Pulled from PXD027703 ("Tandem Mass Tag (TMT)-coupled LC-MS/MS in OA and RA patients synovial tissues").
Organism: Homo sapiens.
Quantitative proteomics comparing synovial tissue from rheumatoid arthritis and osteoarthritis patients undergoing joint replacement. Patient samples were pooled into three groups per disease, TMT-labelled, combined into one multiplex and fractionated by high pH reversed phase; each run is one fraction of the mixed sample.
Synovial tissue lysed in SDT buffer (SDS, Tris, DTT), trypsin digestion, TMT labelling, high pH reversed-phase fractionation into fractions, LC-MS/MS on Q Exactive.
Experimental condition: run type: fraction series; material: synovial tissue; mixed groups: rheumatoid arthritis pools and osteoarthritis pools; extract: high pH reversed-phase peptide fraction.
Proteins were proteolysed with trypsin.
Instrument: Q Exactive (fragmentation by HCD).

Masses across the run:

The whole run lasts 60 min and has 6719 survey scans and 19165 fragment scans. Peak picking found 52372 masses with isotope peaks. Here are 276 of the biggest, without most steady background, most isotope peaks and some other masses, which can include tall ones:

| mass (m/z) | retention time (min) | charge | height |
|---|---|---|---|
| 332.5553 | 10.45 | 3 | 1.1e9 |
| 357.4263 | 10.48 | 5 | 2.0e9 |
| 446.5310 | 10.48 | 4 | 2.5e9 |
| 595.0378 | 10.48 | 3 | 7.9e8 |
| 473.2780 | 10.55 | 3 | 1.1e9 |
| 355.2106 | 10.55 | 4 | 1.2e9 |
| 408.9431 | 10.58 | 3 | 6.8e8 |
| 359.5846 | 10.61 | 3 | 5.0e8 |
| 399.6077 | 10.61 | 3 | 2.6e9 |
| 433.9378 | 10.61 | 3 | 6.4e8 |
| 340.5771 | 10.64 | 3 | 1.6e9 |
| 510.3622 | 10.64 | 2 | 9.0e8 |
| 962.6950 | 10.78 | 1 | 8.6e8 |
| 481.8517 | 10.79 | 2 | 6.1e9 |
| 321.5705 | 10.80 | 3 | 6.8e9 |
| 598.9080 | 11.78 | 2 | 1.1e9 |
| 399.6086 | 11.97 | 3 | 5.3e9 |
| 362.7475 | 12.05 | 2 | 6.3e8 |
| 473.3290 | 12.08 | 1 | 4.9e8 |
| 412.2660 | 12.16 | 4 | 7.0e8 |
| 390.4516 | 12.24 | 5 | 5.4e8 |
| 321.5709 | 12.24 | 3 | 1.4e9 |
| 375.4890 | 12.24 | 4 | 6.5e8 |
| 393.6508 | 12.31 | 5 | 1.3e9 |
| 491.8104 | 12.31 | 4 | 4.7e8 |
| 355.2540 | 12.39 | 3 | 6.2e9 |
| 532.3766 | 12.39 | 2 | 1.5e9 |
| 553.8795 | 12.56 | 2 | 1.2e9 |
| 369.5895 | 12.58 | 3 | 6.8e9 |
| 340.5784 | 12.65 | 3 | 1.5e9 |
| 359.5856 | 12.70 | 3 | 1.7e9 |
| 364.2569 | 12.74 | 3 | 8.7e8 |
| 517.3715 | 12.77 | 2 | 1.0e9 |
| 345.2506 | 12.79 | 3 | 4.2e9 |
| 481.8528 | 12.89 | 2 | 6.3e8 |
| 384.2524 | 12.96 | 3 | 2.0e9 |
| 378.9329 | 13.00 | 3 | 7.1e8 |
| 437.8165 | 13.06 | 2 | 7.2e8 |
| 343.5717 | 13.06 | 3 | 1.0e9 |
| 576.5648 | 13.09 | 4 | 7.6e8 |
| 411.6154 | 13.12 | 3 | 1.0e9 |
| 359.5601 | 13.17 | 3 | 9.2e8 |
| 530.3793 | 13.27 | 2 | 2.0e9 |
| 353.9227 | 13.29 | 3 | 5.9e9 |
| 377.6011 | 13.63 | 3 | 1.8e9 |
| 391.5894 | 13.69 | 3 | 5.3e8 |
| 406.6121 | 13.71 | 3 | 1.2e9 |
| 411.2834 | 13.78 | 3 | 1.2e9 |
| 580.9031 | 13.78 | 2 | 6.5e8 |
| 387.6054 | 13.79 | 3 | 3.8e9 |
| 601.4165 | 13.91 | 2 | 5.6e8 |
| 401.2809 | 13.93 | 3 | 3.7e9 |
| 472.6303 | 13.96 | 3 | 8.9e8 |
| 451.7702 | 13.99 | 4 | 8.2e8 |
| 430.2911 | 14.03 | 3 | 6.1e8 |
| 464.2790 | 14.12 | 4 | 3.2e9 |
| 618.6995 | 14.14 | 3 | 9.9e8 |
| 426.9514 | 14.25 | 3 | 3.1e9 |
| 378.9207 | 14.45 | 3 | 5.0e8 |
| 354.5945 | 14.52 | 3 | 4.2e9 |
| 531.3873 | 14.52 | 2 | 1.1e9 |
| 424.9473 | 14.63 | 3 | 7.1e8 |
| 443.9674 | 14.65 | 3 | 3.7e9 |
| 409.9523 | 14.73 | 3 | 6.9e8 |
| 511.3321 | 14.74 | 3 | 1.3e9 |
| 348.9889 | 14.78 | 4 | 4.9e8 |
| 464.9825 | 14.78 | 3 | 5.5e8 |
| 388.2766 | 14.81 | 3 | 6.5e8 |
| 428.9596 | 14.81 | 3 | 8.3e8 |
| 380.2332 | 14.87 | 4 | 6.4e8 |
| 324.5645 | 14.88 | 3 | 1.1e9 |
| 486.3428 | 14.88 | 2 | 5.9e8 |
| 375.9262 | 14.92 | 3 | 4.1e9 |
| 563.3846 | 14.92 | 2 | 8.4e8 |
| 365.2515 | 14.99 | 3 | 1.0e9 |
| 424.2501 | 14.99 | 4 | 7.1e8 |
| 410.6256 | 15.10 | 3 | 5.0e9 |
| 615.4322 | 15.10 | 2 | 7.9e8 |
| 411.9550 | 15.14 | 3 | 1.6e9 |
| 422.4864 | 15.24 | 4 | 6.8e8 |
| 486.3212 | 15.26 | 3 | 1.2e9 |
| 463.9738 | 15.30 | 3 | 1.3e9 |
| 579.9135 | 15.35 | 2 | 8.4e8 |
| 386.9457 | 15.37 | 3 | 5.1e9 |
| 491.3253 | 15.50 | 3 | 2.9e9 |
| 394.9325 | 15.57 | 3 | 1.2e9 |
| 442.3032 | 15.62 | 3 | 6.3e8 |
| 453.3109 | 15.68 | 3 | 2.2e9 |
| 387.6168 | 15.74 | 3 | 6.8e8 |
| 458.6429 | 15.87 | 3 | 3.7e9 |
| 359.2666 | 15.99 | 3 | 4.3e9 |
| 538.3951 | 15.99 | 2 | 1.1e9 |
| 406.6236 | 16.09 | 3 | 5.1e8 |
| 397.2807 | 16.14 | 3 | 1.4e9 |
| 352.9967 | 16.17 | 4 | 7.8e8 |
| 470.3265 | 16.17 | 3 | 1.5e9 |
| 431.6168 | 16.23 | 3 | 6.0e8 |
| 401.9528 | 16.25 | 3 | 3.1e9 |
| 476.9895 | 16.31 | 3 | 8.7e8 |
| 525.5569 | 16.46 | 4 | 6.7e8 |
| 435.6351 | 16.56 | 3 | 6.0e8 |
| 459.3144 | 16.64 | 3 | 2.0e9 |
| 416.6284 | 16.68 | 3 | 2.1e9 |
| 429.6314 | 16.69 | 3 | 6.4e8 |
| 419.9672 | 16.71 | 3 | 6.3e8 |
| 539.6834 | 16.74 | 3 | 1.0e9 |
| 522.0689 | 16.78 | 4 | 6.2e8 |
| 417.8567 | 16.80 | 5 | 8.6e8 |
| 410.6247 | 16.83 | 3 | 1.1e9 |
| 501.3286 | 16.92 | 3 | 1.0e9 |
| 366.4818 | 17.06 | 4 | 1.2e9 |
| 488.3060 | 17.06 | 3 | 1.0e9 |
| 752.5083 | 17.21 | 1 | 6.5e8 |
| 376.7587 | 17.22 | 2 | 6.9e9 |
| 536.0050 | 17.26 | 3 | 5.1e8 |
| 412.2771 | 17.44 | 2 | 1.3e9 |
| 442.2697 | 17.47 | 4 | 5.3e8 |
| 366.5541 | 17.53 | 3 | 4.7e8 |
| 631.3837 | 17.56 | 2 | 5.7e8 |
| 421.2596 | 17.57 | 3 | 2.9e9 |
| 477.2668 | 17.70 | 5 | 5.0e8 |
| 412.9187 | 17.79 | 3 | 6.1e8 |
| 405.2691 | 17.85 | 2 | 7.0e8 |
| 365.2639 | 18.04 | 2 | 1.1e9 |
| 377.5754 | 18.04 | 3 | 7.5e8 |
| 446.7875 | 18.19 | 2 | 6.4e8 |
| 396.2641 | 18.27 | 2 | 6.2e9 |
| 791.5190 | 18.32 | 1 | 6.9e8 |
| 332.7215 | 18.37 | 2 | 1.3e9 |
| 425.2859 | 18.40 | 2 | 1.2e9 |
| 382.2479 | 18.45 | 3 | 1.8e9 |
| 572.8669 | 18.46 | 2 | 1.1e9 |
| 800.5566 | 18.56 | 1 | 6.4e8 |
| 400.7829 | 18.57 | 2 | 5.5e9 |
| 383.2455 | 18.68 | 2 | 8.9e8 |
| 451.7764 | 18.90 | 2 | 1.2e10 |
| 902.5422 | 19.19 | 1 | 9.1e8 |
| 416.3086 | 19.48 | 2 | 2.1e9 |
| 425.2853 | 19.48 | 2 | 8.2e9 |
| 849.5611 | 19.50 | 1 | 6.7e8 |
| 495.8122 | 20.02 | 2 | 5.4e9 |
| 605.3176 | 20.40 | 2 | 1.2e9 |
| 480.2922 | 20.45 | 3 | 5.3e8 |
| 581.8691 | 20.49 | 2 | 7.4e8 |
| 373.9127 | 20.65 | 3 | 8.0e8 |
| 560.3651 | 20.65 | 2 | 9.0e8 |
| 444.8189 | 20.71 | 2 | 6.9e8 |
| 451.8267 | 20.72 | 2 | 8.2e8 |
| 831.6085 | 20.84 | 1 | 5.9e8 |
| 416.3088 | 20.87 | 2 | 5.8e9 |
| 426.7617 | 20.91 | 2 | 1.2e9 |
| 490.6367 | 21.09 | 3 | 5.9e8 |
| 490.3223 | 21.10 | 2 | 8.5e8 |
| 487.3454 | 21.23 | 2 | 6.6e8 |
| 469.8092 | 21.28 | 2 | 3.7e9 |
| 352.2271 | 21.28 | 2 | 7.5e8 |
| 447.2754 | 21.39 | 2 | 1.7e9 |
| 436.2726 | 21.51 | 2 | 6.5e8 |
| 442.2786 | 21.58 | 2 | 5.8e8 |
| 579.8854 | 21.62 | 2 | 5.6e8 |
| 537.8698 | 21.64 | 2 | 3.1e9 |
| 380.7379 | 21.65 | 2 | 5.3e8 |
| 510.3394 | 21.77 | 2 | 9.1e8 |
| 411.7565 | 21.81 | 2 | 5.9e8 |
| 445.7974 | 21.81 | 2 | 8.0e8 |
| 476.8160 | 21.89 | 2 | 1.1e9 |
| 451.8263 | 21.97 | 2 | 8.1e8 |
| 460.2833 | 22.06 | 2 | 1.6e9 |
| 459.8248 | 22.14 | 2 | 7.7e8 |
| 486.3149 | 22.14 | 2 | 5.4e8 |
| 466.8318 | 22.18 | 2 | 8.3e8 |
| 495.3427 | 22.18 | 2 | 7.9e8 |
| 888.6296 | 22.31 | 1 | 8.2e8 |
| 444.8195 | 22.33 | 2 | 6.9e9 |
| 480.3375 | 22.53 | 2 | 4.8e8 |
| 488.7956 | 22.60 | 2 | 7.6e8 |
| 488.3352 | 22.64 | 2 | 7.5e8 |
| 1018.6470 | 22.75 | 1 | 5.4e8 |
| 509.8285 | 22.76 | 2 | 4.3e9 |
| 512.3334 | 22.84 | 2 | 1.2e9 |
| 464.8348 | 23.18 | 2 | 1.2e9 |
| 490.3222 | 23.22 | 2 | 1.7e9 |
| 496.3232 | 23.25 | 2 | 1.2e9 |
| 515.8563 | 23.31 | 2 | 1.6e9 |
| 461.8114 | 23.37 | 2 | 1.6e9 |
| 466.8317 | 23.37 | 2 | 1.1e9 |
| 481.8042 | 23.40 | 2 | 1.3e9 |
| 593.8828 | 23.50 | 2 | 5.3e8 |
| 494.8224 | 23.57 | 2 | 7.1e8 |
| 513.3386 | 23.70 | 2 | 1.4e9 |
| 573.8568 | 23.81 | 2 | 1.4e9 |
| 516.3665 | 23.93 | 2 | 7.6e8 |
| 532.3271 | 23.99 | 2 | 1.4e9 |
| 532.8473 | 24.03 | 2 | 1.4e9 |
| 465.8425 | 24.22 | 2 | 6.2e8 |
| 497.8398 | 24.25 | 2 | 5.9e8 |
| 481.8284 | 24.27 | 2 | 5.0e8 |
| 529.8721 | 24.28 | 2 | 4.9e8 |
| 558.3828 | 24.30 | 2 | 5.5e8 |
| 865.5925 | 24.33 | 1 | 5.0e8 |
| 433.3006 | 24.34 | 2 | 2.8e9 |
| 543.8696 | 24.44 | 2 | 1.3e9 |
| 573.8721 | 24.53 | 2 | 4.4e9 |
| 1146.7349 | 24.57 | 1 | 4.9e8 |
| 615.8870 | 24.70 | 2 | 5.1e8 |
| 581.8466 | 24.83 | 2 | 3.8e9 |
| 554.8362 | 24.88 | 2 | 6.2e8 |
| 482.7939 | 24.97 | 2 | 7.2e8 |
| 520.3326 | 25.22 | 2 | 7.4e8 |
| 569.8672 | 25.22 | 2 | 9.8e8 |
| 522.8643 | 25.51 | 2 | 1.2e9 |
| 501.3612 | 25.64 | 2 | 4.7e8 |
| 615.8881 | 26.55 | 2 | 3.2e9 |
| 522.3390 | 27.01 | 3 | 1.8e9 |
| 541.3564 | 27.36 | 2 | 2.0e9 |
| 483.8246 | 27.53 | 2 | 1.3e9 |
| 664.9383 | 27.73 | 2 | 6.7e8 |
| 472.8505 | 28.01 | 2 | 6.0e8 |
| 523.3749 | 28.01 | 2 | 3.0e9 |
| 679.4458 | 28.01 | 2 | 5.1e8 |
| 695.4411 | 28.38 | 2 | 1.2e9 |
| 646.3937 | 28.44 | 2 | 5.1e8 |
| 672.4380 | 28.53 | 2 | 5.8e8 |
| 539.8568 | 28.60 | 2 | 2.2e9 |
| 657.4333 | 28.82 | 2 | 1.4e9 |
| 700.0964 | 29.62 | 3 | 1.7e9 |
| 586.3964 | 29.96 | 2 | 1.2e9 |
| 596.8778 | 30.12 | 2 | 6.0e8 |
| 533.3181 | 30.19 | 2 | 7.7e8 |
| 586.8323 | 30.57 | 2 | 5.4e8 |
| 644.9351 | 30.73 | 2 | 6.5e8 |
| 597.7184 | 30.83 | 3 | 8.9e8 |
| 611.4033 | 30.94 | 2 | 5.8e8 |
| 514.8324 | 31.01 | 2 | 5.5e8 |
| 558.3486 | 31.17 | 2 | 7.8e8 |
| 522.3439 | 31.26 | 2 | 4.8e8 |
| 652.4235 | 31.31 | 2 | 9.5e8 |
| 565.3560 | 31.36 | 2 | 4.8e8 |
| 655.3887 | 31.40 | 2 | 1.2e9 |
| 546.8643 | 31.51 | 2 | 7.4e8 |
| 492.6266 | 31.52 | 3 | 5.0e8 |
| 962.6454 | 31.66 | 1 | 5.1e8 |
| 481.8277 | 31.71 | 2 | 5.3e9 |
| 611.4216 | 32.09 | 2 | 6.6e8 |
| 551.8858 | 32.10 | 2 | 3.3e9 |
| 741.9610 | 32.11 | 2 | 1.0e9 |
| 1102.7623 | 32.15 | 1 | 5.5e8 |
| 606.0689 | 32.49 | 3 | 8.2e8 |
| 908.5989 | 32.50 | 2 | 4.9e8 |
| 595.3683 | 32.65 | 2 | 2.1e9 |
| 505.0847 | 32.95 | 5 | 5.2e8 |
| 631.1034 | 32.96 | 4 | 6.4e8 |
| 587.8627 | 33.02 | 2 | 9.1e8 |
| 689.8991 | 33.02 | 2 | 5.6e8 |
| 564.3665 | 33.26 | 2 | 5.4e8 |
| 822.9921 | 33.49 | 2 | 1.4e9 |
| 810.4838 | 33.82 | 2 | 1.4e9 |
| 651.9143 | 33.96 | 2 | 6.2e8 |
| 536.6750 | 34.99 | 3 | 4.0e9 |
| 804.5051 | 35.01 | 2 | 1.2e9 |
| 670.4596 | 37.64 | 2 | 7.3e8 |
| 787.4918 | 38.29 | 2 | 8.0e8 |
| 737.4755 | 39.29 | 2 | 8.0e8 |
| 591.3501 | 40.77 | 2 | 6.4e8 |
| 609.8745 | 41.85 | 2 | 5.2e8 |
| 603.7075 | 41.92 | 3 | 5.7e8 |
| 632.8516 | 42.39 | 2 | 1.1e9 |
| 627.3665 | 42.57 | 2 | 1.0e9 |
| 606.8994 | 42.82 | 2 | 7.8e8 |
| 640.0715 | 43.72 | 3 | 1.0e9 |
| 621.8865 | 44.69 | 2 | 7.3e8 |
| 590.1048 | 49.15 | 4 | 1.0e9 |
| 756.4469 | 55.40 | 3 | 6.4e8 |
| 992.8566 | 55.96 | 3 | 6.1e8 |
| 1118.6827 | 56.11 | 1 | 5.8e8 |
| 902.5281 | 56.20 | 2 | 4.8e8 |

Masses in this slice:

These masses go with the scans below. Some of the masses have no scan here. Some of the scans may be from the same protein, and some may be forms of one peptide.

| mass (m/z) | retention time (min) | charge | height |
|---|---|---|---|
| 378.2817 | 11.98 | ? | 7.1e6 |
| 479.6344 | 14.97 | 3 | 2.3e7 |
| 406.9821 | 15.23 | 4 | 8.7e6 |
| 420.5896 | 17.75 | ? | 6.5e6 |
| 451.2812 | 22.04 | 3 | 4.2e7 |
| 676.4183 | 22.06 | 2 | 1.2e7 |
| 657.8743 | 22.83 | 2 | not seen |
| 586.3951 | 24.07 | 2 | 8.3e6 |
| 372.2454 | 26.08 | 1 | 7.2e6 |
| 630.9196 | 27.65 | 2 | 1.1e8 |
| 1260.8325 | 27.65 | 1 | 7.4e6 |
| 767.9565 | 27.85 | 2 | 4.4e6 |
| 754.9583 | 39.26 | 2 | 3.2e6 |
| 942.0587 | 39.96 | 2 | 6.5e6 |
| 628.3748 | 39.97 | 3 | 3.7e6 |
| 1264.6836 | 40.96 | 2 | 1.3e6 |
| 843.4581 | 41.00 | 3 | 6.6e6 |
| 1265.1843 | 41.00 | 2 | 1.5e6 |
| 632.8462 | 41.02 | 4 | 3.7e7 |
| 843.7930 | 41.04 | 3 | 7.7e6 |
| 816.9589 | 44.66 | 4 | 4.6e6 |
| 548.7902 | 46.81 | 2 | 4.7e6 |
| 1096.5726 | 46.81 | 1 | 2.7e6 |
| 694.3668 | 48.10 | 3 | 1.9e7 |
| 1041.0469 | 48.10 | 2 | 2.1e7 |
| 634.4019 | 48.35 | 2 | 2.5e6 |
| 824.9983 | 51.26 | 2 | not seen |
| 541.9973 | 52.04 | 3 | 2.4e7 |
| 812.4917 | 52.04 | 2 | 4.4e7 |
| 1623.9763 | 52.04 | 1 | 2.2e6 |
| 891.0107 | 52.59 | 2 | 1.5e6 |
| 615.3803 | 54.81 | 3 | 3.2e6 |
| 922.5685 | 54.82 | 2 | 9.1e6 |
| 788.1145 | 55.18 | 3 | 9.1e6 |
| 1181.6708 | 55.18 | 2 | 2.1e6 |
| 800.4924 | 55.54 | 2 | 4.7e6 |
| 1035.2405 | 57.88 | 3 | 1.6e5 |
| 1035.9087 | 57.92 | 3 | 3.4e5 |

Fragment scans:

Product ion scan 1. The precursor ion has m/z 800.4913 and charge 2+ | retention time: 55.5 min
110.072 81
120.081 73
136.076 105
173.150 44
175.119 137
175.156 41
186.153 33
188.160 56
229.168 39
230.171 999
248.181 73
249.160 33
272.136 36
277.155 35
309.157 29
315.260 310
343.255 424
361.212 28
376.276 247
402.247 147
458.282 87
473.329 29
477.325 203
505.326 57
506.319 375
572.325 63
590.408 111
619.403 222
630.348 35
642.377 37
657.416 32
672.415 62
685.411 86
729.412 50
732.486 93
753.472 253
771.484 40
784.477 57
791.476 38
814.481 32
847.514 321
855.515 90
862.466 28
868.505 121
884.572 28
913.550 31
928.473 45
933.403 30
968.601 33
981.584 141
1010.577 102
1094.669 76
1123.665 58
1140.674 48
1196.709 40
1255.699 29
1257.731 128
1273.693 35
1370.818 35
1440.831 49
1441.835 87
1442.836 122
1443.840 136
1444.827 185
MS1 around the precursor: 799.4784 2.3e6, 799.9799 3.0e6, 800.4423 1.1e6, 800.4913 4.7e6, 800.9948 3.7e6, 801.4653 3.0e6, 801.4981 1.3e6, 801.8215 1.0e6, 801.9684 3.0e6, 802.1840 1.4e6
Candidate sequences:
1) [+229.1629]-IYILDYLTK[+229.1629] (99%)
From: CD109 antigen (CD109, Q6YHK3)
Assignments: [(230.171, "intact tag"), (343.255, "b1"), (506.319, "b2"), (847.514, "b5"), (315.260, "a1"), (753.472, "y4"), (376.276, "y1"), (619.403, "b3"), (477.325, "y2"), (981.584, "y6"), (1257.731, "y8"), (868.505, "y5"), (590.408, "y3"), (136.076, "imm Y"), (1010.577, "b6"), (732.486, "b4"), (1094.669, "y7"), (1123.665, "b7"), (277.155, "int YI"), (249.160, "int YI-CO")]

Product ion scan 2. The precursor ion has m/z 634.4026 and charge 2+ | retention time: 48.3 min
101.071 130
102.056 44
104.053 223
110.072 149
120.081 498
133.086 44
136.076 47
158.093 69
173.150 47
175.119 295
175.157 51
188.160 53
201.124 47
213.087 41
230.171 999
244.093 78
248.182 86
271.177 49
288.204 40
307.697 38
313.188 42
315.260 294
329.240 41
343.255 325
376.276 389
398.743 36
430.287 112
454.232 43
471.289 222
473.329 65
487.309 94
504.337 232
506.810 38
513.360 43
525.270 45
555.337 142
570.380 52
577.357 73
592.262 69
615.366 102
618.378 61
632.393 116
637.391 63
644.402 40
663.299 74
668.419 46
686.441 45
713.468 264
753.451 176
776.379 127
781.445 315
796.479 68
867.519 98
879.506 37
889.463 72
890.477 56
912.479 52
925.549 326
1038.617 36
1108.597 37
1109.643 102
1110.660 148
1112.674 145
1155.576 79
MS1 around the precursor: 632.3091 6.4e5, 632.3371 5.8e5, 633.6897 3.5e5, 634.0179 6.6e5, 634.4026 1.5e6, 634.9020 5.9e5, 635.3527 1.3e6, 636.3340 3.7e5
Candidate sequences:
1) [+229.1629]-LPDLQAILR (99%)
From: NCK-interacting protein with SH3 domain (NCKIPSD, Q9NZQ3)
Assignments: [(230.171, "intact tag"), (925.549, "y8"), (343.255, "b1"), (175.119, "y1"), (315.260, "a1"), (713.468, "y6"), (555.337, "b3"), (101.071, "imm Q"), (867.519, "b6"), (158.093, "y1-NH3"), (796.479, "b5"), (271.177, "y2-NH3"), (668.419, "b4"), (525.270, "int PDLQA"), (454.232, "int PDLQ"), (313.188, "int LQA"), (288.204, "y2")]
Probably mixed in: [+229.1629]-SC[+57.0215]DALLFMLNQK[+229.1629] (3+), giving y1 376.276, y2 504.337, b3 592.262, y3 618.378, b4 663.299, b5 776.379, b6 889.463

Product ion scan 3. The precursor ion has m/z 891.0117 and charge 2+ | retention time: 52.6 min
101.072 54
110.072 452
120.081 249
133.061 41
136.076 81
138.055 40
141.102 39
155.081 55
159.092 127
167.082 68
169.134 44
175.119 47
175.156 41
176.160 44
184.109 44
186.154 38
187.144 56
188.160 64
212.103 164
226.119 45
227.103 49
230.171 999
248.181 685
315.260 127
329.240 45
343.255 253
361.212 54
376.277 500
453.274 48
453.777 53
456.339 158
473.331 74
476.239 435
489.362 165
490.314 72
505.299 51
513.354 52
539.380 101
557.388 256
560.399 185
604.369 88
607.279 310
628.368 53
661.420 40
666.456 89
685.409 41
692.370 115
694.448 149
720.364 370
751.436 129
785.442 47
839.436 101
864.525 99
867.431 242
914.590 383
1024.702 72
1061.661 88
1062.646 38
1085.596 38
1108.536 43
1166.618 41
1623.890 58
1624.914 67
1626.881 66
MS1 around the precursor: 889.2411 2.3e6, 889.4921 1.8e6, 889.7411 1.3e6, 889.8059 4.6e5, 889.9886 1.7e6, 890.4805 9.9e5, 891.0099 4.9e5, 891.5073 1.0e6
Candidate sequences:
1) [+229.1629]-MDMLFPGSIALK[+229.1629] (99%)
From: Microtubule-associated protein RP/EB family member 1 (MAPRE1, Q15691)
Assignments: [(230.171, "intact tag"), (376.277, "y1"), (476.239, "b2"), (914.590, "y7"), (720.364, "b4"), (607.279, "b3"), (120.081, "imm F"), (867.431, "b5"), (560.399, "y3"), (489.362, "y2"), (692.370, "a4"), (839.436, "a5"), (1061.661, "y8"), (361.212, "b1"), (1108.536, "b8")]

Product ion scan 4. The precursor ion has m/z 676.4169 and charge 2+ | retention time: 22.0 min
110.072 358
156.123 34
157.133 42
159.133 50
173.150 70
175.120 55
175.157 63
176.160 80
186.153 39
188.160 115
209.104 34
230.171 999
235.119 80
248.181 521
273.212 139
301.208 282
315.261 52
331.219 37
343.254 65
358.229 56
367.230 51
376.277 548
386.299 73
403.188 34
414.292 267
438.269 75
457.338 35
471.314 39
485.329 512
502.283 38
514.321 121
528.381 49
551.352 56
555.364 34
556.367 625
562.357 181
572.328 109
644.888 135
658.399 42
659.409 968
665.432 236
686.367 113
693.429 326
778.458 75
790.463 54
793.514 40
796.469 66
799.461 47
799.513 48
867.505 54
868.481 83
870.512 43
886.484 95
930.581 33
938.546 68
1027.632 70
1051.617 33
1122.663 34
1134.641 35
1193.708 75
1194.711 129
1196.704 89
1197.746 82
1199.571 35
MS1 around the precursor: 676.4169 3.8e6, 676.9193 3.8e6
Candidate sequences:
1) [+229.1629]-ALAAHPWK[+229.1629] (99%)
From: Mitochondrial inner membrane protein Mpv17 (MPV17, P39210)
Assignments: [(230.171, "intact tag"), (659.409, "y3"), (556.367, "b4"), (376.277, "y1"), (485.329, "b3"), (110.072, "imm H"), (693.429, "b5"), (301.208, "b1"), (414.292, "b2"), (665.432, "a5"), (562.357, "y2"), (273.212, "a1"), (235.119, "int HP"), (778.458, "y4-H2O"), (386.299, "a2"), (938.546, "y6"), (796.469, "y4"), (867.505, "y5"), (457.338, "a3"), (209.104, "int AH")]

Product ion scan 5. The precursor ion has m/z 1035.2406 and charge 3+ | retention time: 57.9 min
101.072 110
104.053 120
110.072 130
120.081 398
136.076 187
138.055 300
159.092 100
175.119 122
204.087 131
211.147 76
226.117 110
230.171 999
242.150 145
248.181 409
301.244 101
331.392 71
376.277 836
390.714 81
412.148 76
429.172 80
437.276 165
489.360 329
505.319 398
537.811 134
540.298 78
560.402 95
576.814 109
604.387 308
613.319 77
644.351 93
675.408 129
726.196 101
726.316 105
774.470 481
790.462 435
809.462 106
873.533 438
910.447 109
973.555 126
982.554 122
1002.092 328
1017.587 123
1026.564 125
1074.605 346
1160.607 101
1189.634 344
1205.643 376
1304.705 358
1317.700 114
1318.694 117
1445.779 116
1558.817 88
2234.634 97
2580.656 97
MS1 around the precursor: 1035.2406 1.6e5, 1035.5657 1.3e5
Candidate sequences:
1) [+229.1629]-GLFQVVSGGMVLQLQQGDQVWVEK[+229.1629] (99%)
From: Complement C1q subcomponent subunit A (C1QA, P02745)
Assignments: [(376.277, "y1"), (774.470, "b5"), (873.533, "b6"), (790.462, "y4"), (120.081, "imm F"), (505.319, "y2"), (1205.643, "b10"), (1304.705, "b11"), (1074.605, "b9"), (1189.634, "y8"), (604.387, "y3"), (242.150, "int LQ"), (675.408, "b4"), (1017.587, "b8"), (104.053, "imm M"), (1318.694, "y9 iso1"), (1445.779, "y10"), (1317.700, "y9"), (101.072, "imm Q"), (159.092, "imm W"), (1558.817, "y11"), (429.172, "int QQGD")]

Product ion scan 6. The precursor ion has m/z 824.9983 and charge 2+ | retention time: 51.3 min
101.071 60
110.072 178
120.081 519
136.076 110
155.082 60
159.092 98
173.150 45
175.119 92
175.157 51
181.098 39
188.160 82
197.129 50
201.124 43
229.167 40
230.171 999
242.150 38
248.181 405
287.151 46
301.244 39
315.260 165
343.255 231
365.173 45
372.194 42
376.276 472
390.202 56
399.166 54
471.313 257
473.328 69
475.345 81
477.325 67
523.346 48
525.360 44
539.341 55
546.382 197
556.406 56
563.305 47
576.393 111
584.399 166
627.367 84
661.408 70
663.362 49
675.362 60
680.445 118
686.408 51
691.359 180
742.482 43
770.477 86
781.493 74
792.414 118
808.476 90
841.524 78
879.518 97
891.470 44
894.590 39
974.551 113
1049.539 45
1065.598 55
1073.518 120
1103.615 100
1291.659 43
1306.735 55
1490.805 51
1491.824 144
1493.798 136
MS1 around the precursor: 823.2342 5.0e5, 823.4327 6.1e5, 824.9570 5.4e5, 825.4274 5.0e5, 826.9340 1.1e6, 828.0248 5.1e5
Candidate sequences:
1) [+229.1629]-IQLWAFDAVK[+229.1629] (99%)
From: Protein AMBP (AMBP, P02760)
Assignments: [(230.171, "intact tag"), (120.081, "imm F"), (376.276, "y1"), (471.313, "b2"), (343.255, "b1"), (546.382, "y3"), (584.399, "b3"), (315.260, "a1"), (1103.615, "b7"), (159.092, "imm W"), (879.518, "y6"), (808.476, "y5"), (770.477, "b4"), (475.345, "y2"), (841.524, "b5"), (661.408, "y4"), (101.071, "imm Q"), (556.406, "a3"), (1065.598, "y7"), (1306.735, "y9"), (742.482, "a4")]

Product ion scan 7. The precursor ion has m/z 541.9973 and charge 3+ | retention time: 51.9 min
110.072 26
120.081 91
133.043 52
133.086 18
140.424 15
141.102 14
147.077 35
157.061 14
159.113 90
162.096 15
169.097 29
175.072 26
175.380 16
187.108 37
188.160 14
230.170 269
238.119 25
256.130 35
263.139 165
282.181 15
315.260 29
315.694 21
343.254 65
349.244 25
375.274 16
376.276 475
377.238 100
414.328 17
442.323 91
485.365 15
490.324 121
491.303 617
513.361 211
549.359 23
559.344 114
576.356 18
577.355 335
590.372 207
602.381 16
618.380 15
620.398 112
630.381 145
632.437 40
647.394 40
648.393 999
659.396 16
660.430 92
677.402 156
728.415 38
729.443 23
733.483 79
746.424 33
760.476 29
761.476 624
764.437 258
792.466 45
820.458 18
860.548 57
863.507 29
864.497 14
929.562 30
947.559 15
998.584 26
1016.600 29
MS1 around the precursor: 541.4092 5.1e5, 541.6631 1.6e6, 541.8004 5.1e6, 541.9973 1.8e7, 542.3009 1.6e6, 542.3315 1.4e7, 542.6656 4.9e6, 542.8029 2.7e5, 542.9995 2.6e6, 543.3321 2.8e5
Candidate sequences:
1) [+229.1629]-FLSAIVSSVDK[+229.1629] (99%)
From: Ras GTPase-activating-like protein IQGAP1 (IQGAP1, P46940)
Assignments: [(648.393, "b4"), (761.476, "b5"), (491.303, "y2"), (376.276, "y1"), (577.355, "b3"), (230.170, "intact tag"), (764.437, "y5"), (590.372, "y3"), (677.402, "y4"), (630.381, "b4-H2O"), (490.324, "b2"), (559.344, "b3-H2O"), (620.398, "a4"), (377.238, "b1"), (120.081, "imm F"), (159.113, "int VS-CO"), (733.483, "a5"), (860.548, "b6"), (187.108, "int VS"), (147.077, "int SS-CO"), (746.424, "y5-H2O"), (929.562, "b7-H2O"), (863.507, "y6"), (169.097, "int VS-H2O"), (1016.600, "b8-H2O"), (175.072, "int SS"), (349.244, "a1"), (549.359, "a3"), (659.396, "y4-H2O"), (157.061, "int SS-H2O")]

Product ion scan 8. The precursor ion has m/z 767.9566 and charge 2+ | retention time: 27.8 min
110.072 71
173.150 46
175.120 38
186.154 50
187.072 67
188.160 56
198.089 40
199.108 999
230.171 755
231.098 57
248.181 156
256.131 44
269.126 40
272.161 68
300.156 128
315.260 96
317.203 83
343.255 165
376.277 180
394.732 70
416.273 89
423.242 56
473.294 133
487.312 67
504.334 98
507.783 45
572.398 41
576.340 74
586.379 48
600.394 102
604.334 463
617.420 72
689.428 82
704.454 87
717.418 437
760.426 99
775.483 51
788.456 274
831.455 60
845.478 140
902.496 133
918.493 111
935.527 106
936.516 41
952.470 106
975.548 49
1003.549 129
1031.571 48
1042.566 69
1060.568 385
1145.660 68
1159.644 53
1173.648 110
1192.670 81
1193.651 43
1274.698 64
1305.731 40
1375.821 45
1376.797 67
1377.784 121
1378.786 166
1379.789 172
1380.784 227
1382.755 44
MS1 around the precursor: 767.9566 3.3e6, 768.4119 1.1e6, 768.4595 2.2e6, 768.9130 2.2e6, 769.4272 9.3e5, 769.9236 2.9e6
Candidate sequences:
1) [+229.1629]-LSC[+57.0215]LGASLQK[+229.1629] (90%)
From: Mucin-5B (MUC5B, Q9HC84)
Assignments: [(230.171, "intact tag"), (376.277, "y1"), (343.255, "b1"), (473.294, "y7++"), (918.493, "b7"), (600.394, "y3-NH3"), (760.426, "b5"), (504.334, "y2"), (315.260, "a1"), (704.454, "y4"), (1192.670, "y9"), (617.420, "y3"), (487.312, "y2-NH3"), (831.455, "b6"), (1159.644, "b9"), (775.483, "y5"), (1031.571, "b8")]

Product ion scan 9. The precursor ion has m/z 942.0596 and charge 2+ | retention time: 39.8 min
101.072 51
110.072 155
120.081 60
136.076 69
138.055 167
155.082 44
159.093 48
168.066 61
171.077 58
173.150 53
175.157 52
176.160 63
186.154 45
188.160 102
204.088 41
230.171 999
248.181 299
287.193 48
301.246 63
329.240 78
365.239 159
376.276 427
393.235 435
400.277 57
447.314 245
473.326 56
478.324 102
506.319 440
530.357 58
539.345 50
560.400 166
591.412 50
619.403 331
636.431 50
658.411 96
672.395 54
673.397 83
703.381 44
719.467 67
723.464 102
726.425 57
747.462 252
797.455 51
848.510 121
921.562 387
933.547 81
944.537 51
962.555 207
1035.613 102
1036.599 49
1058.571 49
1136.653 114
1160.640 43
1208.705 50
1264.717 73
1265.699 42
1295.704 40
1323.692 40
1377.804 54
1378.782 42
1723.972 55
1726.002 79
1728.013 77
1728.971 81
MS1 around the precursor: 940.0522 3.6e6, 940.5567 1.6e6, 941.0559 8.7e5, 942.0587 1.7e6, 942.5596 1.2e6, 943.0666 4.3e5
Candidate sequences:
1) [+229.1629]-YLLQTNPTYLAK[+229.1629] (99%)
From: Ras GTPase-activating-like protein IQGAP1 (IQGAP1, P46940)
Assignments: [(230.171, "intact tag"), (506.319, "b2"), (393.235, "b1"), (376.276, "y1"), (921.562, "y6"), (619.403, "b3"), (747.462, "b4"), (447.314, "y2"), (962.555, "b6"), (560.400, "y3"), (365.239, "a1"), (848.510, "b5"), (1136.653, "y8"), (478.324, "a2"), (1035.613, "y7"), (723.464, "y4"), (933.547, "precursor-NH3++"), (1264.717, "y9"), (136.076, "imm Y"), (719.467, "a4"), (1377.804, "y10"), (944.537, "b6-H2O"), (101.072, "imm Q"), (591.412, "a3")]

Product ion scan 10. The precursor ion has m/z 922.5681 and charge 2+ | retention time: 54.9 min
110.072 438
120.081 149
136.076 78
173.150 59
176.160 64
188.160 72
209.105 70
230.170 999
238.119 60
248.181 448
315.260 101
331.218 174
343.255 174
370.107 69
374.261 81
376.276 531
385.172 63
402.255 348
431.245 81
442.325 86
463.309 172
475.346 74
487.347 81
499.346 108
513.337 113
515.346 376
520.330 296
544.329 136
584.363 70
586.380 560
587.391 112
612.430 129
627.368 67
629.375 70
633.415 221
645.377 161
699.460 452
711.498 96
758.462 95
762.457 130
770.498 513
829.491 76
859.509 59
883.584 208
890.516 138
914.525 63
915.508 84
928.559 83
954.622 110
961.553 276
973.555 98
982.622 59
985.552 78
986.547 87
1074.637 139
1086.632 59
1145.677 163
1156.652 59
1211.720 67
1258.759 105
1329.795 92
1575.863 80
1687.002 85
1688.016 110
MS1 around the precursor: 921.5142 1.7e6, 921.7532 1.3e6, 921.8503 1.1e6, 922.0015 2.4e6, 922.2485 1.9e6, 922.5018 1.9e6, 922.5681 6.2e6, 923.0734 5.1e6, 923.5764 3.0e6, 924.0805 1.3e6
Candidate sequences:
1) [+229.1629]-TALALAIAQELGSK[+229.1629] (99%)
From: RuvB-like 1 (RUVBL1, Q9Y265)
Assignments: [(230.170, "intact tag"), (586.380, "b4"), (376.276, "y1"), (770.498, "b6"), (699.460, "b5"), (402.255, "b2"), (520.330, "y3"), (961.553, "y7"), (633.415, "y4"), (883.584, "b7"), (331.218, "b1"), (463.309, "y2"), (1145.677, "y9"), (1074.637, "y8"), (890.516, "y6"), (762.457, "y5"), (954.622, "b8"), (1258.759, "y10"), (1329.795, "y11"), (487.347, "a3"), (374.261, "a2"), (1211.720, "b10")]

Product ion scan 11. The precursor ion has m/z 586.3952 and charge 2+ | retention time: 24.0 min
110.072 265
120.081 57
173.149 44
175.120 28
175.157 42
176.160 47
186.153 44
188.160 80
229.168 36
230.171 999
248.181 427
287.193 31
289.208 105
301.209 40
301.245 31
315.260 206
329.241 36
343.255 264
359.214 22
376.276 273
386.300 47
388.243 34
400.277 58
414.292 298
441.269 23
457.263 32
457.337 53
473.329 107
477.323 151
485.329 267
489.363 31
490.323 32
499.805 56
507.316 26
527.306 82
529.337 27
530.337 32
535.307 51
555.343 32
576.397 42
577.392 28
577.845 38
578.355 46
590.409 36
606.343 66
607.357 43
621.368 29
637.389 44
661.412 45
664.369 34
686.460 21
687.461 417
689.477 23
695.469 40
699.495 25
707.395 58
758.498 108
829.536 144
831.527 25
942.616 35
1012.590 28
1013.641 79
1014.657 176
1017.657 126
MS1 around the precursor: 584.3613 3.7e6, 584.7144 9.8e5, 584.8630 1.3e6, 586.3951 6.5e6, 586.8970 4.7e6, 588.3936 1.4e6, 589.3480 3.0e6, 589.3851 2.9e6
Candidate sequences:
1) [+229.1629]-IAAPLTK[+229.1629] (90%)
2) [+229.1629]-LAAPLTK[+229.1629] (10%)
I/L variants: identical fragment masses.
From: Flotillin-2 (FLOT2, Q14254) (or a close relative)
Assignments (best match): [(230.171, "intact tag"), (687.461, "y4"), (414.292, "b2"), (376.276, "y1"), (485.329, "b3"), (343.255, "b1"), (315.260, "a1"), (477.323, "y2"), (829.536, "y6"), (758.498, "y5"), (457.337, "a3"), (386.300, "a2"), (695.469, "b5"), (590.409, "y3"), (577.392, "precursor-H2O++")]

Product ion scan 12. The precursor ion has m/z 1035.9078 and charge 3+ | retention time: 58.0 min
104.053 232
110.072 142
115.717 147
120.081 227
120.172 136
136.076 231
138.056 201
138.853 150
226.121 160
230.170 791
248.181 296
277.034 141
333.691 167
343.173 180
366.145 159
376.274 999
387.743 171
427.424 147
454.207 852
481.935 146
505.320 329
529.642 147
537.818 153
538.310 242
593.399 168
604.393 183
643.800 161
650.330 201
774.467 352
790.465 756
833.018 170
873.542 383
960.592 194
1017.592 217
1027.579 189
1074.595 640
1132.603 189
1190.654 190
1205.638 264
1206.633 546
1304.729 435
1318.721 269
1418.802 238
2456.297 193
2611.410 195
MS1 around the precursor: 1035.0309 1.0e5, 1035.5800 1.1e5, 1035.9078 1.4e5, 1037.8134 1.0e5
Candidate sequences:
1) [+229.1629]-GLFQVVSGGMVLQLQQGDQVWVEK[+229.1629] isolated at M+2 (85%)
2) none of these (15%)
From: Complement C1q subcomponent subunit A (C1QA, P02745)
Assignments: [(376.274, "y1"), (230.170, "intact tag"), (790.465, "y4"), (1074.595, "b9"), (1206.633, "y20-NH3++"), (1304.729, "b11"), (873.542, "b6"), (774.467, "b5"), (505.320, "y2"), (1205.638, "b10"), (104.053, "imm M"), (120.081, "imm F"), (1017.592, "b8"), (1132.603, "y7"), (604.393, "y3")]

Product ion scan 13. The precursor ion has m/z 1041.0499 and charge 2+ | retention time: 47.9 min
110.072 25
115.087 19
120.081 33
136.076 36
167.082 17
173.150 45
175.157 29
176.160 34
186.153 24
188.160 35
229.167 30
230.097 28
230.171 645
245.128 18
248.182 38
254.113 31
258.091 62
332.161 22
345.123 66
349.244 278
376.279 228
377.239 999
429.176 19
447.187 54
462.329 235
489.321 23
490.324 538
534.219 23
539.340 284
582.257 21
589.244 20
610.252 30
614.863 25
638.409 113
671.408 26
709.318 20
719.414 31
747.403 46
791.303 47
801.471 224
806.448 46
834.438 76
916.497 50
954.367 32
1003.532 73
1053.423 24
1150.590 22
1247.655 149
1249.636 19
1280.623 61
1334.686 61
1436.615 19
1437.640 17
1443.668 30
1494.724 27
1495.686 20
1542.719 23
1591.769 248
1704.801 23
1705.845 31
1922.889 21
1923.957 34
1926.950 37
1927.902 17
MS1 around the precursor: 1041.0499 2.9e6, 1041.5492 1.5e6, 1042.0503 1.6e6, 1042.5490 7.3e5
Candidate sequences:
1) [+229.1629]-FIPC[+57.0215]SPFSDYVYK[+229.1629] (99%)
From: Dihydropyrimidinase-related protein 3 (DPYSL3, Q14195)
Assignments: [(377.239, "b1"), (230.171, "intact tag"), (490.324, "b2"), (539.340, "y2"), (349.244, "a1"), (1591.769, "y11"), (462.329, "a2"), (376.279, "y1"), (801.471, "y4"), (1247.655, "y8"), (638.409, "y3"), (834.438, "b5"), (1003.532, "y6"), (345.123, "int PC[+57.0215]S"), (258.091, "int PC[+57.0215]"), (1280.623, "b9"), (1334.686, "y9"), (447.187, "int PFSD"), (916.497, "y5"), (806.448, "a5"), (747.403, "b4"), (136.076, "imm Y"), (120.081, "imm F"), (719.414, "a4"), (610.252, "int PFSDY"), (230.097, "int PC[+57.0215]-CO"), (1494.724, "y10"), (332.161, "int SPF"), (1150.590, "y7"), (589.244, "int PC[+57.0215]SPF"), (709.318, "int PFSDYV"), (245.128, "int PF")]

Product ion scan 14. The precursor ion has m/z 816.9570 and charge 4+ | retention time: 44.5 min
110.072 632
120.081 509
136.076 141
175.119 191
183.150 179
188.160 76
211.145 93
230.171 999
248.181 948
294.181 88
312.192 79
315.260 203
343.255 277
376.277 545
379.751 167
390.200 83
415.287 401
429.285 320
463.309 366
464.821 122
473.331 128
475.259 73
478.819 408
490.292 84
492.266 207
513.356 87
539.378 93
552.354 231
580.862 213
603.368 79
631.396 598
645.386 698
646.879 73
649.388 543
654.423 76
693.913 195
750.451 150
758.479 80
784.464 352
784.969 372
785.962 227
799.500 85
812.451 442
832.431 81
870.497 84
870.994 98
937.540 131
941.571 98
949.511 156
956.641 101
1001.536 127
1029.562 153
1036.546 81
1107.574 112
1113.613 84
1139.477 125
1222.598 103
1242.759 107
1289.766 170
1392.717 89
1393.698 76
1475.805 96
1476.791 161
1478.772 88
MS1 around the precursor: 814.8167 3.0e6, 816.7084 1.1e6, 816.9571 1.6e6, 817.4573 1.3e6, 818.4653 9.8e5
Candidate sequences: no confident match

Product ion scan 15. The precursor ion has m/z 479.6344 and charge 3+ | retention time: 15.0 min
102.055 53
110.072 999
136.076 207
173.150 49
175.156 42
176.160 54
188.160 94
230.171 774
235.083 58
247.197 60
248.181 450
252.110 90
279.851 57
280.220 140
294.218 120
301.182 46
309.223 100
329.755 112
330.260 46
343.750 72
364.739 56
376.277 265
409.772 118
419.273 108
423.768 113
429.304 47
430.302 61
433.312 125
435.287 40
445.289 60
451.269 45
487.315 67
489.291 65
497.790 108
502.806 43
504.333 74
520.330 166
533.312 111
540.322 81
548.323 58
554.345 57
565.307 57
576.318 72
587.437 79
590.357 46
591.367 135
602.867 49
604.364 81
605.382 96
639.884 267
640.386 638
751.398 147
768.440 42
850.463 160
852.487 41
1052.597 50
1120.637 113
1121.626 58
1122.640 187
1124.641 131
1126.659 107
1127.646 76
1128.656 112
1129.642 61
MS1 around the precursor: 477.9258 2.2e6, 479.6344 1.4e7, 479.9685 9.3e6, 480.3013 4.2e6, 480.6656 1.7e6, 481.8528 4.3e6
Candidate sequences:
1) [+229.1629]-K[+229.1629]VC[+57.0215]ASGK[+229.1629] (98%)
From: Serine/threonine-protein phosphatase 2A 55 kDa regulatory subunit B alpha isoform (PPP2R2A, P63151)
Assignments: [(230.171, "intact tag"), (376.277, "y1"), (520.330, "y3"), (850.463, "y6"), (751.398, "y5"), (591.367, "y4"), (294.218, "b1++"), (423.768, "b3++"), (343.750, "b2++"), (502.806, "b5++")]

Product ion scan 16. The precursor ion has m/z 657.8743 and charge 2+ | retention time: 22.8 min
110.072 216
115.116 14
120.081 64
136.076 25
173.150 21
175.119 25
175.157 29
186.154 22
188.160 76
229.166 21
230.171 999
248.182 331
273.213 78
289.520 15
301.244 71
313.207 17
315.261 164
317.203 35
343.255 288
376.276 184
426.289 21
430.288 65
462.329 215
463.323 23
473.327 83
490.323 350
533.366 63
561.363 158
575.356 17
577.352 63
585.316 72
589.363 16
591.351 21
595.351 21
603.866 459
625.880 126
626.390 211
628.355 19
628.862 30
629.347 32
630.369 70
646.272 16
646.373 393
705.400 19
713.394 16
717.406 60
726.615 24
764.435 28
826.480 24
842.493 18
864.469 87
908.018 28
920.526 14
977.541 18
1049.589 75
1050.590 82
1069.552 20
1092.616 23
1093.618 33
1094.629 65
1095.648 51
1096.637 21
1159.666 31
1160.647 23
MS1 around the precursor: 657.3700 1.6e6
Candidate sequences: none found

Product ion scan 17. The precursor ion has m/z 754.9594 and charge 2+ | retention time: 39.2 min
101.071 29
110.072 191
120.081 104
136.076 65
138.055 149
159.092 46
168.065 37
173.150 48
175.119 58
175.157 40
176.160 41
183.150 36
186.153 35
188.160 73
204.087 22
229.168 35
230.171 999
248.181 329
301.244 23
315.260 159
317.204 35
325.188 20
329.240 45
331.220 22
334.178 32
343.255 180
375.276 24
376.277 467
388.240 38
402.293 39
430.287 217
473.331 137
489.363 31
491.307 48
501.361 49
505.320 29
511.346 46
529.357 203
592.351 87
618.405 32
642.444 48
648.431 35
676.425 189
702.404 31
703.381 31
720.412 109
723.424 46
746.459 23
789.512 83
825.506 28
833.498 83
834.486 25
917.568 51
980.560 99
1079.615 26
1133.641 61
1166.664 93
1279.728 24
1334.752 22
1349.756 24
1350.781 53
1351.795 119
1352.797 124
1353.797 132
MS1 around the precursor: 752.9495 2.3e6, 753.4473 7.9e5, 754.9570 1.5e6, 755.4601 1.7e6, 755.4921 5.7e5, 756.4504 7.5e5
Candidate sequences:
1) [+229.1629]-ISVFIQTDK[+229.1629] (99%)
From: CD109 antigen (CD109, Q6YHK3)
Assignments: [(230.171, "intact tag"), (376.277, "y1"), (430.287, "b2"), (529.357, "b3"), (676.425, "b4"), (343.255, "b1"), (315.260, "a1"), (720.412, "y4"), (120.081, "imm F"), (980.560, "y6"), (1166.664, "y8"), (592.351, "y3"), (789.512, "b5"), (833.498, "y5"), (1133.641, "b8"), (917.568, "b6"), (501.361, "a3"), (491.307, "y2"), (511.346, "b3-H2O"), (402.293, "a2"), (648.431, "a4"), (334.178, "int SVF"), (702.404, "y4-H2O"), (703.381, "y4-NH3"), (101.071, "imm Q")]

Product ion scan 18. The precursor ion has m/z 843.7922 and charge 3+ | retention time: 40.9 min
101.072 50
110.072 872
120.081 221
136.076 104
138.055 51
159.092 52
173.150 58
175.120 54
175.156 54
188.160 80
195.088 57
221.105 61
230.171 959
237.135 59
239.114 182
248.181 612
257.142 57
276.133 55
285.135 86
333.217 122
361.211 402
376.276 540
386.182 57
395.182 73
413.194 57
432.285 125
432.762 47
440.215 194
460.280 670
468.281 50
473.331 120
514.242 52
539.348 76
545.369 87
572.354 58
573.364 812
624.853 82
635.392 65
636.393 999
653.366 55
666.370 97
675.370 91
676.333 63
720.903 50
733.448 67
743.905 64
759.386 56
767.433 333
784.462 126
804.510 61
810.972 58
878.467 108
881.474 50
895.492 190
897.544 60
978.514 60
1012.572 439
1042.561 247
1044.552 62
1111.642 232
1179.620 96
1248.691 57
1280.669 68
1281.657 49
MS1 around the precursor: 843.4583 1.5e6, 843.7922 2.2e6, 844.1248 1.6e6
Candidate sequences:
1) [+229.1629]-MVIPGGIDVHTHFQMPYK[+229.1629] isolated at M+1 (99%)
From: Dihydropyrimidinase-related protein 3 (DPYSL3, Q14195)
Assignments: [(636.393, "y3"), (230.171, "intact tag"), (110.072, "imm H"), (573.364, "b3"), (460.280, "b2"), (376.276, "y1"), (1012.572, "b8"), (361.211, "b1"), (767.433, "y4"), (1042.561, "y6"), (1111.642, "b9"), (120.081, "imm F"), (440.215, "int PGGID"), (895.492, "y5"), (239.114, "int HT"), (784.462, "b6"), (432.285, "a2"), (333.217, "a1"), (878.467, "y5-NH3"), (136.076, "imm Y"), (666.370, "b11-H2O++"), (1179.620, "y7"), (545.369, "a3"), (285.135, "int HF"), (624.853, "b10++"), (1280.669, "y8"), (743.905, "b12++"), (221.105, "int HT-H2O"), (978.514, "y15++"), (897.544, "b7"), (237.135, "int VH"), (386.182, "int THF"), (1248.691, "b10"), (413.194, "int HFQ"), (257.142, "int HF-CO"), (276.133, "int FQ"), (514.242, "int THFQ"), (881.474, "b14++"), (101.072, "imm Q")]

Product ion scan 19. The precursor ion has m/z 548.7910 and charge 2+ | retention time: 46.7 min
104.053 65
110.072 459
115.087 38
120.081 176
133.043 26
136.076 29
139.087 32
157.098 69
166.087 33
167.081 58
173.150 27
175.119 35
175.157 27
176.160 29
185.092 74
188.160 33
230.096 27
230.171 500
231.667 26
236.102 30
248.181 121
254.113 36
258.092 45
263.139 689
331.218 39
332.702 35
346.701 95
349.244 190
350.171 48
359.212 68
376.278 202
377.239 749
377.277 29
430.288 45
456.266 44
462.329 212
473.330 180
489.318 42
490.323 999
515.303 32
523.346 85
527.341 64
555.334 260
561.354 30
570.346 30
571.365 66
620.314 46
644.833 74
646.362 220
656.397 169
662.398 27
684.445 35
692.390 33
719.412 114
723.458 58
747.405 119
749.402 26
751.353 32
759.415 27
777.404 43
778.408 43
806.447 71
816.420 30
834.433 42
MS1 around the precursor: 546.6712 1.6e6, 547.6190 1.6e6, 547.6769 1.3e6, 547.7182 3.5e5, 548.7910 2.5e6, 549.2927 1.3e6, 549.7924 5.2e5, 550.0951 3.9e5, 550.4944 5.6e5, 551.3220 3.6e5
Against scan 13, this peptide measures about 984.52 Da lighter. The peaks in common include that scan's b1, b2, b4 and b5. Moved by the same mass: scan 13's y8 to 263.139 (y2 here), y9 to 350.171 (y3 here).
Candidate sequences:
1) [+229.1629]-FIPC[+57.0215]SPF (95%)
From: Dihydropyrimidinase-related protein 3 (DPYSL3, Q14195)
Assignments: [(490.323, "b2"), (377.239, "b1"), (263.139, "y2"), (230.171, "intact tag"), (462.329, "a2"), (349.244, "a1"), (120.081, "imm F"), (747.405, "b4"), (719.412, "a4"), (185.092, "int SP"), (806.447, "a5"), (157.098, "int SP-CO"), (167.081, "int SP-H2O"), (350.171, "y3"), (258.092, "int PC[+57.0215]"), (834.433, "b5"), (166.087, "y1"), (816.420, "b5-H2O"), (230.096, "int PC[+57.0215]-CO"), (133.043, "imm C(cam)")]

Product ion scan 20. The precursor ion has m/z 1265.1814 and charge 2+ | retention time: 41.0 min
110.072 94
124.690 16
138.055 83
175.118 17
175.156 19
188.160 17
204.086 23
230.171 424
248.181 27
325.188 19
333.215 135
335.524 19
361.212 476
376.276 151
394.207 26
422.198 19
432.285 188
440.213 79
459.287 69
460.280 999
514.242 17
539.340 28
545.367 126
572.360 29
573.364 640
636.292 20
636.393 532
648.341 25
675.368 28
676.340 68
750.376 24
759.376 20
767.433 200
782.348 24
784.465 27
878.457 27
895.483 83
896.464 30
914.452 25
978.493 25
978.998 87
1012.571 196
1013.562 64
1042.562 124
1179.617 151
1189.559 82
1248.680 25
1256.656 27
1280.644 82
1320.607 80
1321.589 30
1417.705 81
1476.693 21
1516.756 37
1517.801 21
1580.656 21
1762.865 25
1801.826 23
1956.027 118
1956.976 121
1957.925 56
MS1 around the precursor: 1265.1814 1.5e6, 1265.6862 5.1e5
Candidate sequences:
1) [+229.1629]-MVIPGGIDVHTHFQMPYK[+229.1629] isolated at M+1 (99%)
From: Dihydropyrimidinase-related protein 3 (DPYSL3, Q14195)
Assignments: [(460.280, "b2"), (573.364, "b3"), (636.393, "y3"), (361.212, "b1"), (230.171, "intact tag"), (767.433, "y4"), (1012.571, "b8"), (432.285, "a2"), (376.276, "y1"), (1179.617, "y7"), (333.215, "a1"), (545.367, "a3"), (1042.562, "y6"), (1956.027, "y15"), (110.072, "imm H"), (978.998, "y15++ iso1"), (895.483, "y5"), (440.213, "int PGGID"), (675.368, "b11++"), (539.340, "y2"), (784.465, "b6"), (878.457, "y5-NH3"), (978.493, "y15++"), (325.188, "int IPGG"), (514.242, "int THFQ")]

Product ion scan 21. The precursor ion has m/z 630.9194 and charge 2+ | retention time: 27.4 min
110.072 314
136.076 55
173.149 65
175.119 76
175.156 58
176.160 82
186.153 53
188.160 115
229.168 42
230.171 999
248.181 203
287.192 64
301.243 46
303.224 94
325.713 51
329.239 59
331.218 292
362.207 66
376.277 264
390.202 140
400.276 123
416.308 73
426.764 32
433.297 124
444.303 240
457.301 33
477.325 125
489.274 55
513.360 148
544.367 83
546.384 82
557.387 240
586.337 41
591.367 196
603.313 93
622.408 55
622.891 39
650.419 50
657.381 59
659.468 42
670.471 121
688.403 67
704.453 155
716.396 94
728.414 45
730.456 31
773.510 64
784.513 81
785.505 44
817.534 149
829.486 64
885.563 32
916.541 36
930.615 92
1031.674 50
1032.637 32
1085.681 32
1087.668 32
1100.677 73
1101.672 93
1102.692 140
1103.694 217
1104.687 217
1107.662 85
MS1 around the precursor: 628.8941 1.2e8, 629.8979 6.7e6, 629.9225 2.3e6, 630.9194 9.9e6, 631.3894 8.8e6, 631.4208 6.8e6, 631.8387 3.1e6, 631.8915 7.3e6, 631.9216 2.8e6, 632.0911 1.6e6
Candidate sequences:
1) [+229.1629]-TILLNTK[+229.1629] (99%)
From: Ras GTPase-activating-like protein IQGAP1 (IQGAP1, P46940)
Assignments: [(230.171, "intact tag"), (331.218, "b1"), (376.277, "y1"), (444.303, "b2"), (557.387, "b3"), (591.367, "y3"), (704.453, "y4"), (817.534, "y5"), (477.325, "y2"), (670.471, "b4"), (303.224, "a1"), (930.615, "y6"), (784.513, "b5"), (416.308, "a2"), (622.408, "precursor-NH3++"), (457.301, "y6-NH3++"), (885.563, "b6")]

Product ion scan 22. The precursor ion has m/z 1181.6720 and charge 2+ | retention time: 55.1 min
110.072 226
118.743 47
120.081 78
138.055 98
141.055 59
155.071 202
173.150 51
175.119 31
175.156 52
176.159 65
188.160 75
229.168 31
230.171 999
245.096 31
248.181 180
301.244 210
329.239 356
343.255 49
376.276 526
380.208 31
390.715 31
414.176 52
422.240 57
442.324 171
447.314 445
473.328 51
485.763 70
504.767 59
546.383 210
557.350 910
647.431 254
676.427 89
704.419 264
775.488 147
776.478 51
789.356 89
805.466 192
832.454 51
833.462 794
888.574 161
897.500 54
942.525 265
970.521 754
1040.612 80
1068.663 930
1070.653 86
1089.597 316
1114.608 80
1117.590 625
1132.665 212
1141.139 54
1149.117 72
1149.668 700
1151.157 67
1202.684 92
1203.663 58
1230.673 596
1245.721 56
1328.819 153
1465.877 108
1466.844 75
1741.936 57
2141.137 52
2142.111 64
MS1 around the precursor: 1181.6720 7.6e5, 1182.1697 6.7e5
Candidate sequences:
1) [+229.1629]-VLDFEHFLPM[+15.9949]LQTVAK[+229.1629] (99%)
From: Myosin light polypeptide 6 (MYL6, P60660)
Assignments: [(230.171, "intact tag"), (1068.663, "y8-CH4SO"), (557.350, "b3"), (833.462, "b5"), (970.521, "b6"), (1149.668, "precursor-CH4SO++"), (1117.590, "b7"), (1230.673, "b8"), (376.276, "y1"), (447.314, "y2"), (329.239, "b1"), (1089.597, "a7"), (942.525, "a6"), (704.419, "b4"), (647.431, "y4"), (110.072, "imm H"), (1132.665, "y8"), (546.383, "y3"), (301.244, "a1"), (805.466, "a5"), (442.324, "b2"), (888.574, "y6"), (1328.819, "y10-CH4SO"), (775.488, "y5"), (1465.877, "y11-CH4SO"), (1202.684, "a8"), (676.427, "a4"), (120.081, "imm F"), (414.176, "int FEH"), (245.096, "int PM[+15.9949]")]

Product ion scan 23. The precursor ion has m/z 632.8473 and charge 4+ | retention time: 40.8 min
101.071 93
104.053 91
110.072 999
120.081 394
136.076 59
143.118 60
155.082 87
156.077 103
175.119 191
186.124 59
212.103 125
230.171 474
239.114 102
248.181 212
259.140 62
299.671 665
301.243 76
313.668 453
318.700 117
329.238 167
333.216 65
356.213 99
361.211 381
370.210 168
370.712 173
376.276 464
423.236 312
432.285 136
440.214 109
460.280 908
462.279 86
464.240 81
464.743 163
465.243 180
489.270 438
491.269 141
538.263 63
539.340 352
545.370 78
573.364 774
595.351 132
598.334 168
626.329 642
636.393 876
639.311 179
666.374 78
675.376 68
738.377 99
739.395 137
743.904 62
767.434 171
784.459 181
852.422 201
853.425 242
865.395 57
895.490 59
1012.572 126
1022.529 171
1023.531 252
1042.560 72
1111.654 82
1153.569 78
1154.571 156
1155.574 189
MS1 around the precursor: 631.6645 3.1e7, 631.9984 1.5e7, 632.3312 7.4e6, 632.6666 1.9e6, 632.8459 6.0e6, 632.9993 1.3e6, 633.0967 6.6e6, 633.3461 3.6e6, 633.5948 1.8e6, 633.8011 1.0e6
Candidate sequences:
1) [+229.1629]-MVIPGGIDVHTHFQMPYK[+229.1629] (99%)
From: Dihydropyrimidinase-related protein 3 (DPYSL3, Q14195)
Assignments: [(110.072, "imm H"), (460.280, "b2"), (636.393, "y3"), (573.364, "b3"), (230.171, "intact tag"), (376.276, "y1"), (120.081, "imm F"), (361.211, "b1"), (539.340, "y2"), (784.459, "b6"), (465.243, "int IDVH"), (767.434, "y4"), (432.285, "a2"), (1012.572, "b8"), (212.103, "int PGG"), (318.700, "y3++"), (440.214, "int PGGID"), (239.114, "int HT"), (101.071, "imm Q"), (104.053, "imm M"), (155.082, "int PG"), (545.370, "a3"), (666.374, "b11-H2O++"), (1042.560, "y6"), (675.376, "b11++"), (333.216, "a1"), (743.904, "b12++"), (136.076, "imm Y"), (895.490, "y5")]
Probably mixed in: [+229.1629]-VC[+57.0215]HLMGINVTDFTR (3+), giving y1 175.119, y3 423.236, b2 489.270, y4 538.263, b3 626.329, y5 639.311, y6 738.377, y7 852.422, y9 1022.529, y10 1153.569

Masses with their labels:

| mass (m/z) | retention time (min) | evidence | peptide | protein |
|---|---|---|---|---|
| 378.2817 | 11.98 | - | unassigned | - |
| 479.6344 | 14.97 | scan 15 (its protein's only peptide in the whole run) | [+229.1629]-K[+229.1629]VC[+57.0215]ASGK[+229.1629] | PPP2R2A (rests on one peptide) |
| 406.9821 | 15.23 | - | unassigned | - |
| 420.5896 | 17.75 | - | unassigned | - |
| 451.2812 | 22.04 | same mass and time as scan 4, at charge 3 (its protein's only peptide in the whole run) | [+229.1629]-ALAAHPWK[+229.1629] | MPV17 (rests on one peptide) |
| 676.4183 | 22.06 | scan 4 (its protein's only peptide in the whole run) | [+229.1629]-ALAAHPWK[+229.1629] | MPV17 (rests on one peptide) |
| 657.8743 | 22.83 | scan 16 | unassigned | - |
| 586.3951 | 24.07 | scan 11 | [+229.1629]-IAAPLTK[+229.1629] | FLOT2 (or a close relative) |
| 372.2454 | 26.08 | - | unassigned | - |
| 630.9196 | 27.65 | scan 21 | [+229.1629]-TILLNTK[+229.1629] | IQGAP1 |
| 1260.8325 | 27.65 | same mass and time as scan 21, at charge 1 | [+229.1629]-TILLNTK[+229.1629] | IQGAP1 |
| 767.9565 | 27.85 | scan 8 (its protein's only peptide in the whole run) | [+229.1629]-LSC[+57.0215]LGASLQK[+229.1629] | MUC5B (rests on one peptide) |
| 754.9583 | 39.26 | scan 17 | [+229.1629]-ISVFIQTDK[+229.1629] | CD109 |
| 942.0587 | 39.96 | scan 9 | [+229.1629]-YLLQTNPTYLAK[+229.1629] | IQGAP1 |
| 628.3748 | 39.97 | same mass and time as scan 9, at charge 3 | [+229.1629]-YLLQTNPTYLAK[+229.1629] | IQGAP1 |
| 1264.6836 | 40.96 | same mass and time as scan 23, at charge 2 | [+229.1629]-MVIPGGIDVHTHFQMPYK[+229.1629] | DPYSL3 |
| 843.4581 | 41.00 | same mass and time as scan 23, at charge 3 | [+229.1629]-MVIPGGIDVHTHFQMPYK[+229.1629] | DPYSL3 |
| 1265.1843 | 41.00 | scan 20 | [+229.1629]-MVIPGGIDVHTHFQMPYK[+229.1629] isolated at M+1 | DPYSL3 |
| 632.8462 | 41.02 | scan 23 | [+229.1629]-MVIPGGIDVHTHFQMPYK[+229.1629] | DPYSL3 |
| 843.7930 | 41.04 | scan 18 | [+229.1629]-MVIPGGIDVHTHFQMPYK[+229.1629] isolated at M+1 | DPYSL3 |
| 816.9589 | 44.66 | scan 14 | unassigned | - |
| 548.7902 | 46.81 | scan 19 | [+229.1629]-FIPC[+57.0215]SPF | DPYSL3 |
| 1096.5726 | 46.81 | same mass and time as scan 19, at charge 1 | [+229.1629]-FIPC[+57.0215]SPF | DPYSL3 |
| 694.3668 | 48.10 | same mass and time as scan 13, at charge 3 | [+229.1629]-FIPC[+57.0215]SPFSDYVYK[+229.1629] | DPYSL3 |
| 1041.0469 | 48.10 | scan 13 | [+229.1629]-FIPC[+57.0215]SPFSDYVYK[+229.1629] | DPYSL3 |
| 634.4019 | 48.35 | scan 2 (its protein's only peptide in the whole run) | [+229.1629]-LPDLQAILR | NCKIPSD (rests on one peptide) |
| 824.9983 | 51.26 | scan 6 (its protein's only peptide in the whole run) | [+229.1629]-IQLWAFDAVK[+229.1629] | AMBP (rests on one peptide) |
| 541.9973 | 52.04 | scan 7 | [+229.1629]-FLSAIVSSVDK[+229.1629] | IQGAP1 |
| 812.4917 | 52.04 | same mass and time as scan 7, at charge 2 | [+229.1629]-FLSAIVSSVDK[+229.1629] | IQGAP1 |
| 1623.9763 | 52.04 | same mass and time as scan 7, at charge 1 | [+229.1629]-FLSAIVSSVDK[+229.1629] | IQGAP1 |
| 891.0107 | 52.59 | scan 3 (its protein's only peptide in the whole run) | [+229.1629]-MDMLFPGSIALK[+229.1629] | MAPRE1 (rests on one peptide) |
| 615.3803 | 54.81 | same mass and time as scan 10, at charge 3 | [+229.1629]-TALALAIAQELGSK[+229.1629] | RUVBL1 |
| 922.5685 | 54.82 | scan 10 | [+229.1629]-TALALAIAQELGSK[+229.1629] | RUVBL1 |
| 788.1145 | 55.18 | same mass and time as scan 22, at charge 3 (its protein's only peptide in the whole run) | [+229.1629]-VLDFEHFLPM[+15.9949]LQTVAK[+229.1629] | MYL6 (rests on one peptide) |
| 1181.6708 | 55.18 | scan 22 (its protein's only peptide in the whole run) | [+229.1629]-VLDFEHFLPM[+15.9949]LQTVAK[+229.1629] | MYL6 (rests on one peptide) |
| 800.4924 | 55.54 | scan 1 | [+229.1629]-IYILDYLTK[+229.1629] | CD109 |
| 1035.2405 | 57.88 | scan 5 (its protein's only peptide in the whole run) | [+229.1629]-GLFQVVSGGMVLQLQQGDQVWVEK[+229.1629] | C1QA (rests on one peptide) |
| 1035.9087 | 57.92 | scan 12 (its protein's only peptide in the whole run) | [+229.1629]-GLFQVVSGGMVLQLQQGDQVWVEK[+229.1629] isolated at M+2 | C1QA (rests on one peptide) |

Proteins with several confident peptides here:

- Scans 1 and 17: 2 peptides of CD109 antigen (CD109, Q6YHK3). These scans cover residues 129-137 and 933-941 of its 1445 residues.
- Scans 7, 9 and 21: 3 peptides of Ras GTPase-activating-like protein IQGAP1 (IQGAP1, P46940). These scans cover residues 977-988, 1145-1155 and 1383-1389 of its 1657 residues.
- Scans 13, 18, 19, 20 and 23: 3 peptides of Dihydropyrimidinase-related protein 3 (DPYSL3, Q14195). These scans cover residues 64-81 and 468-480 of its 570 residues.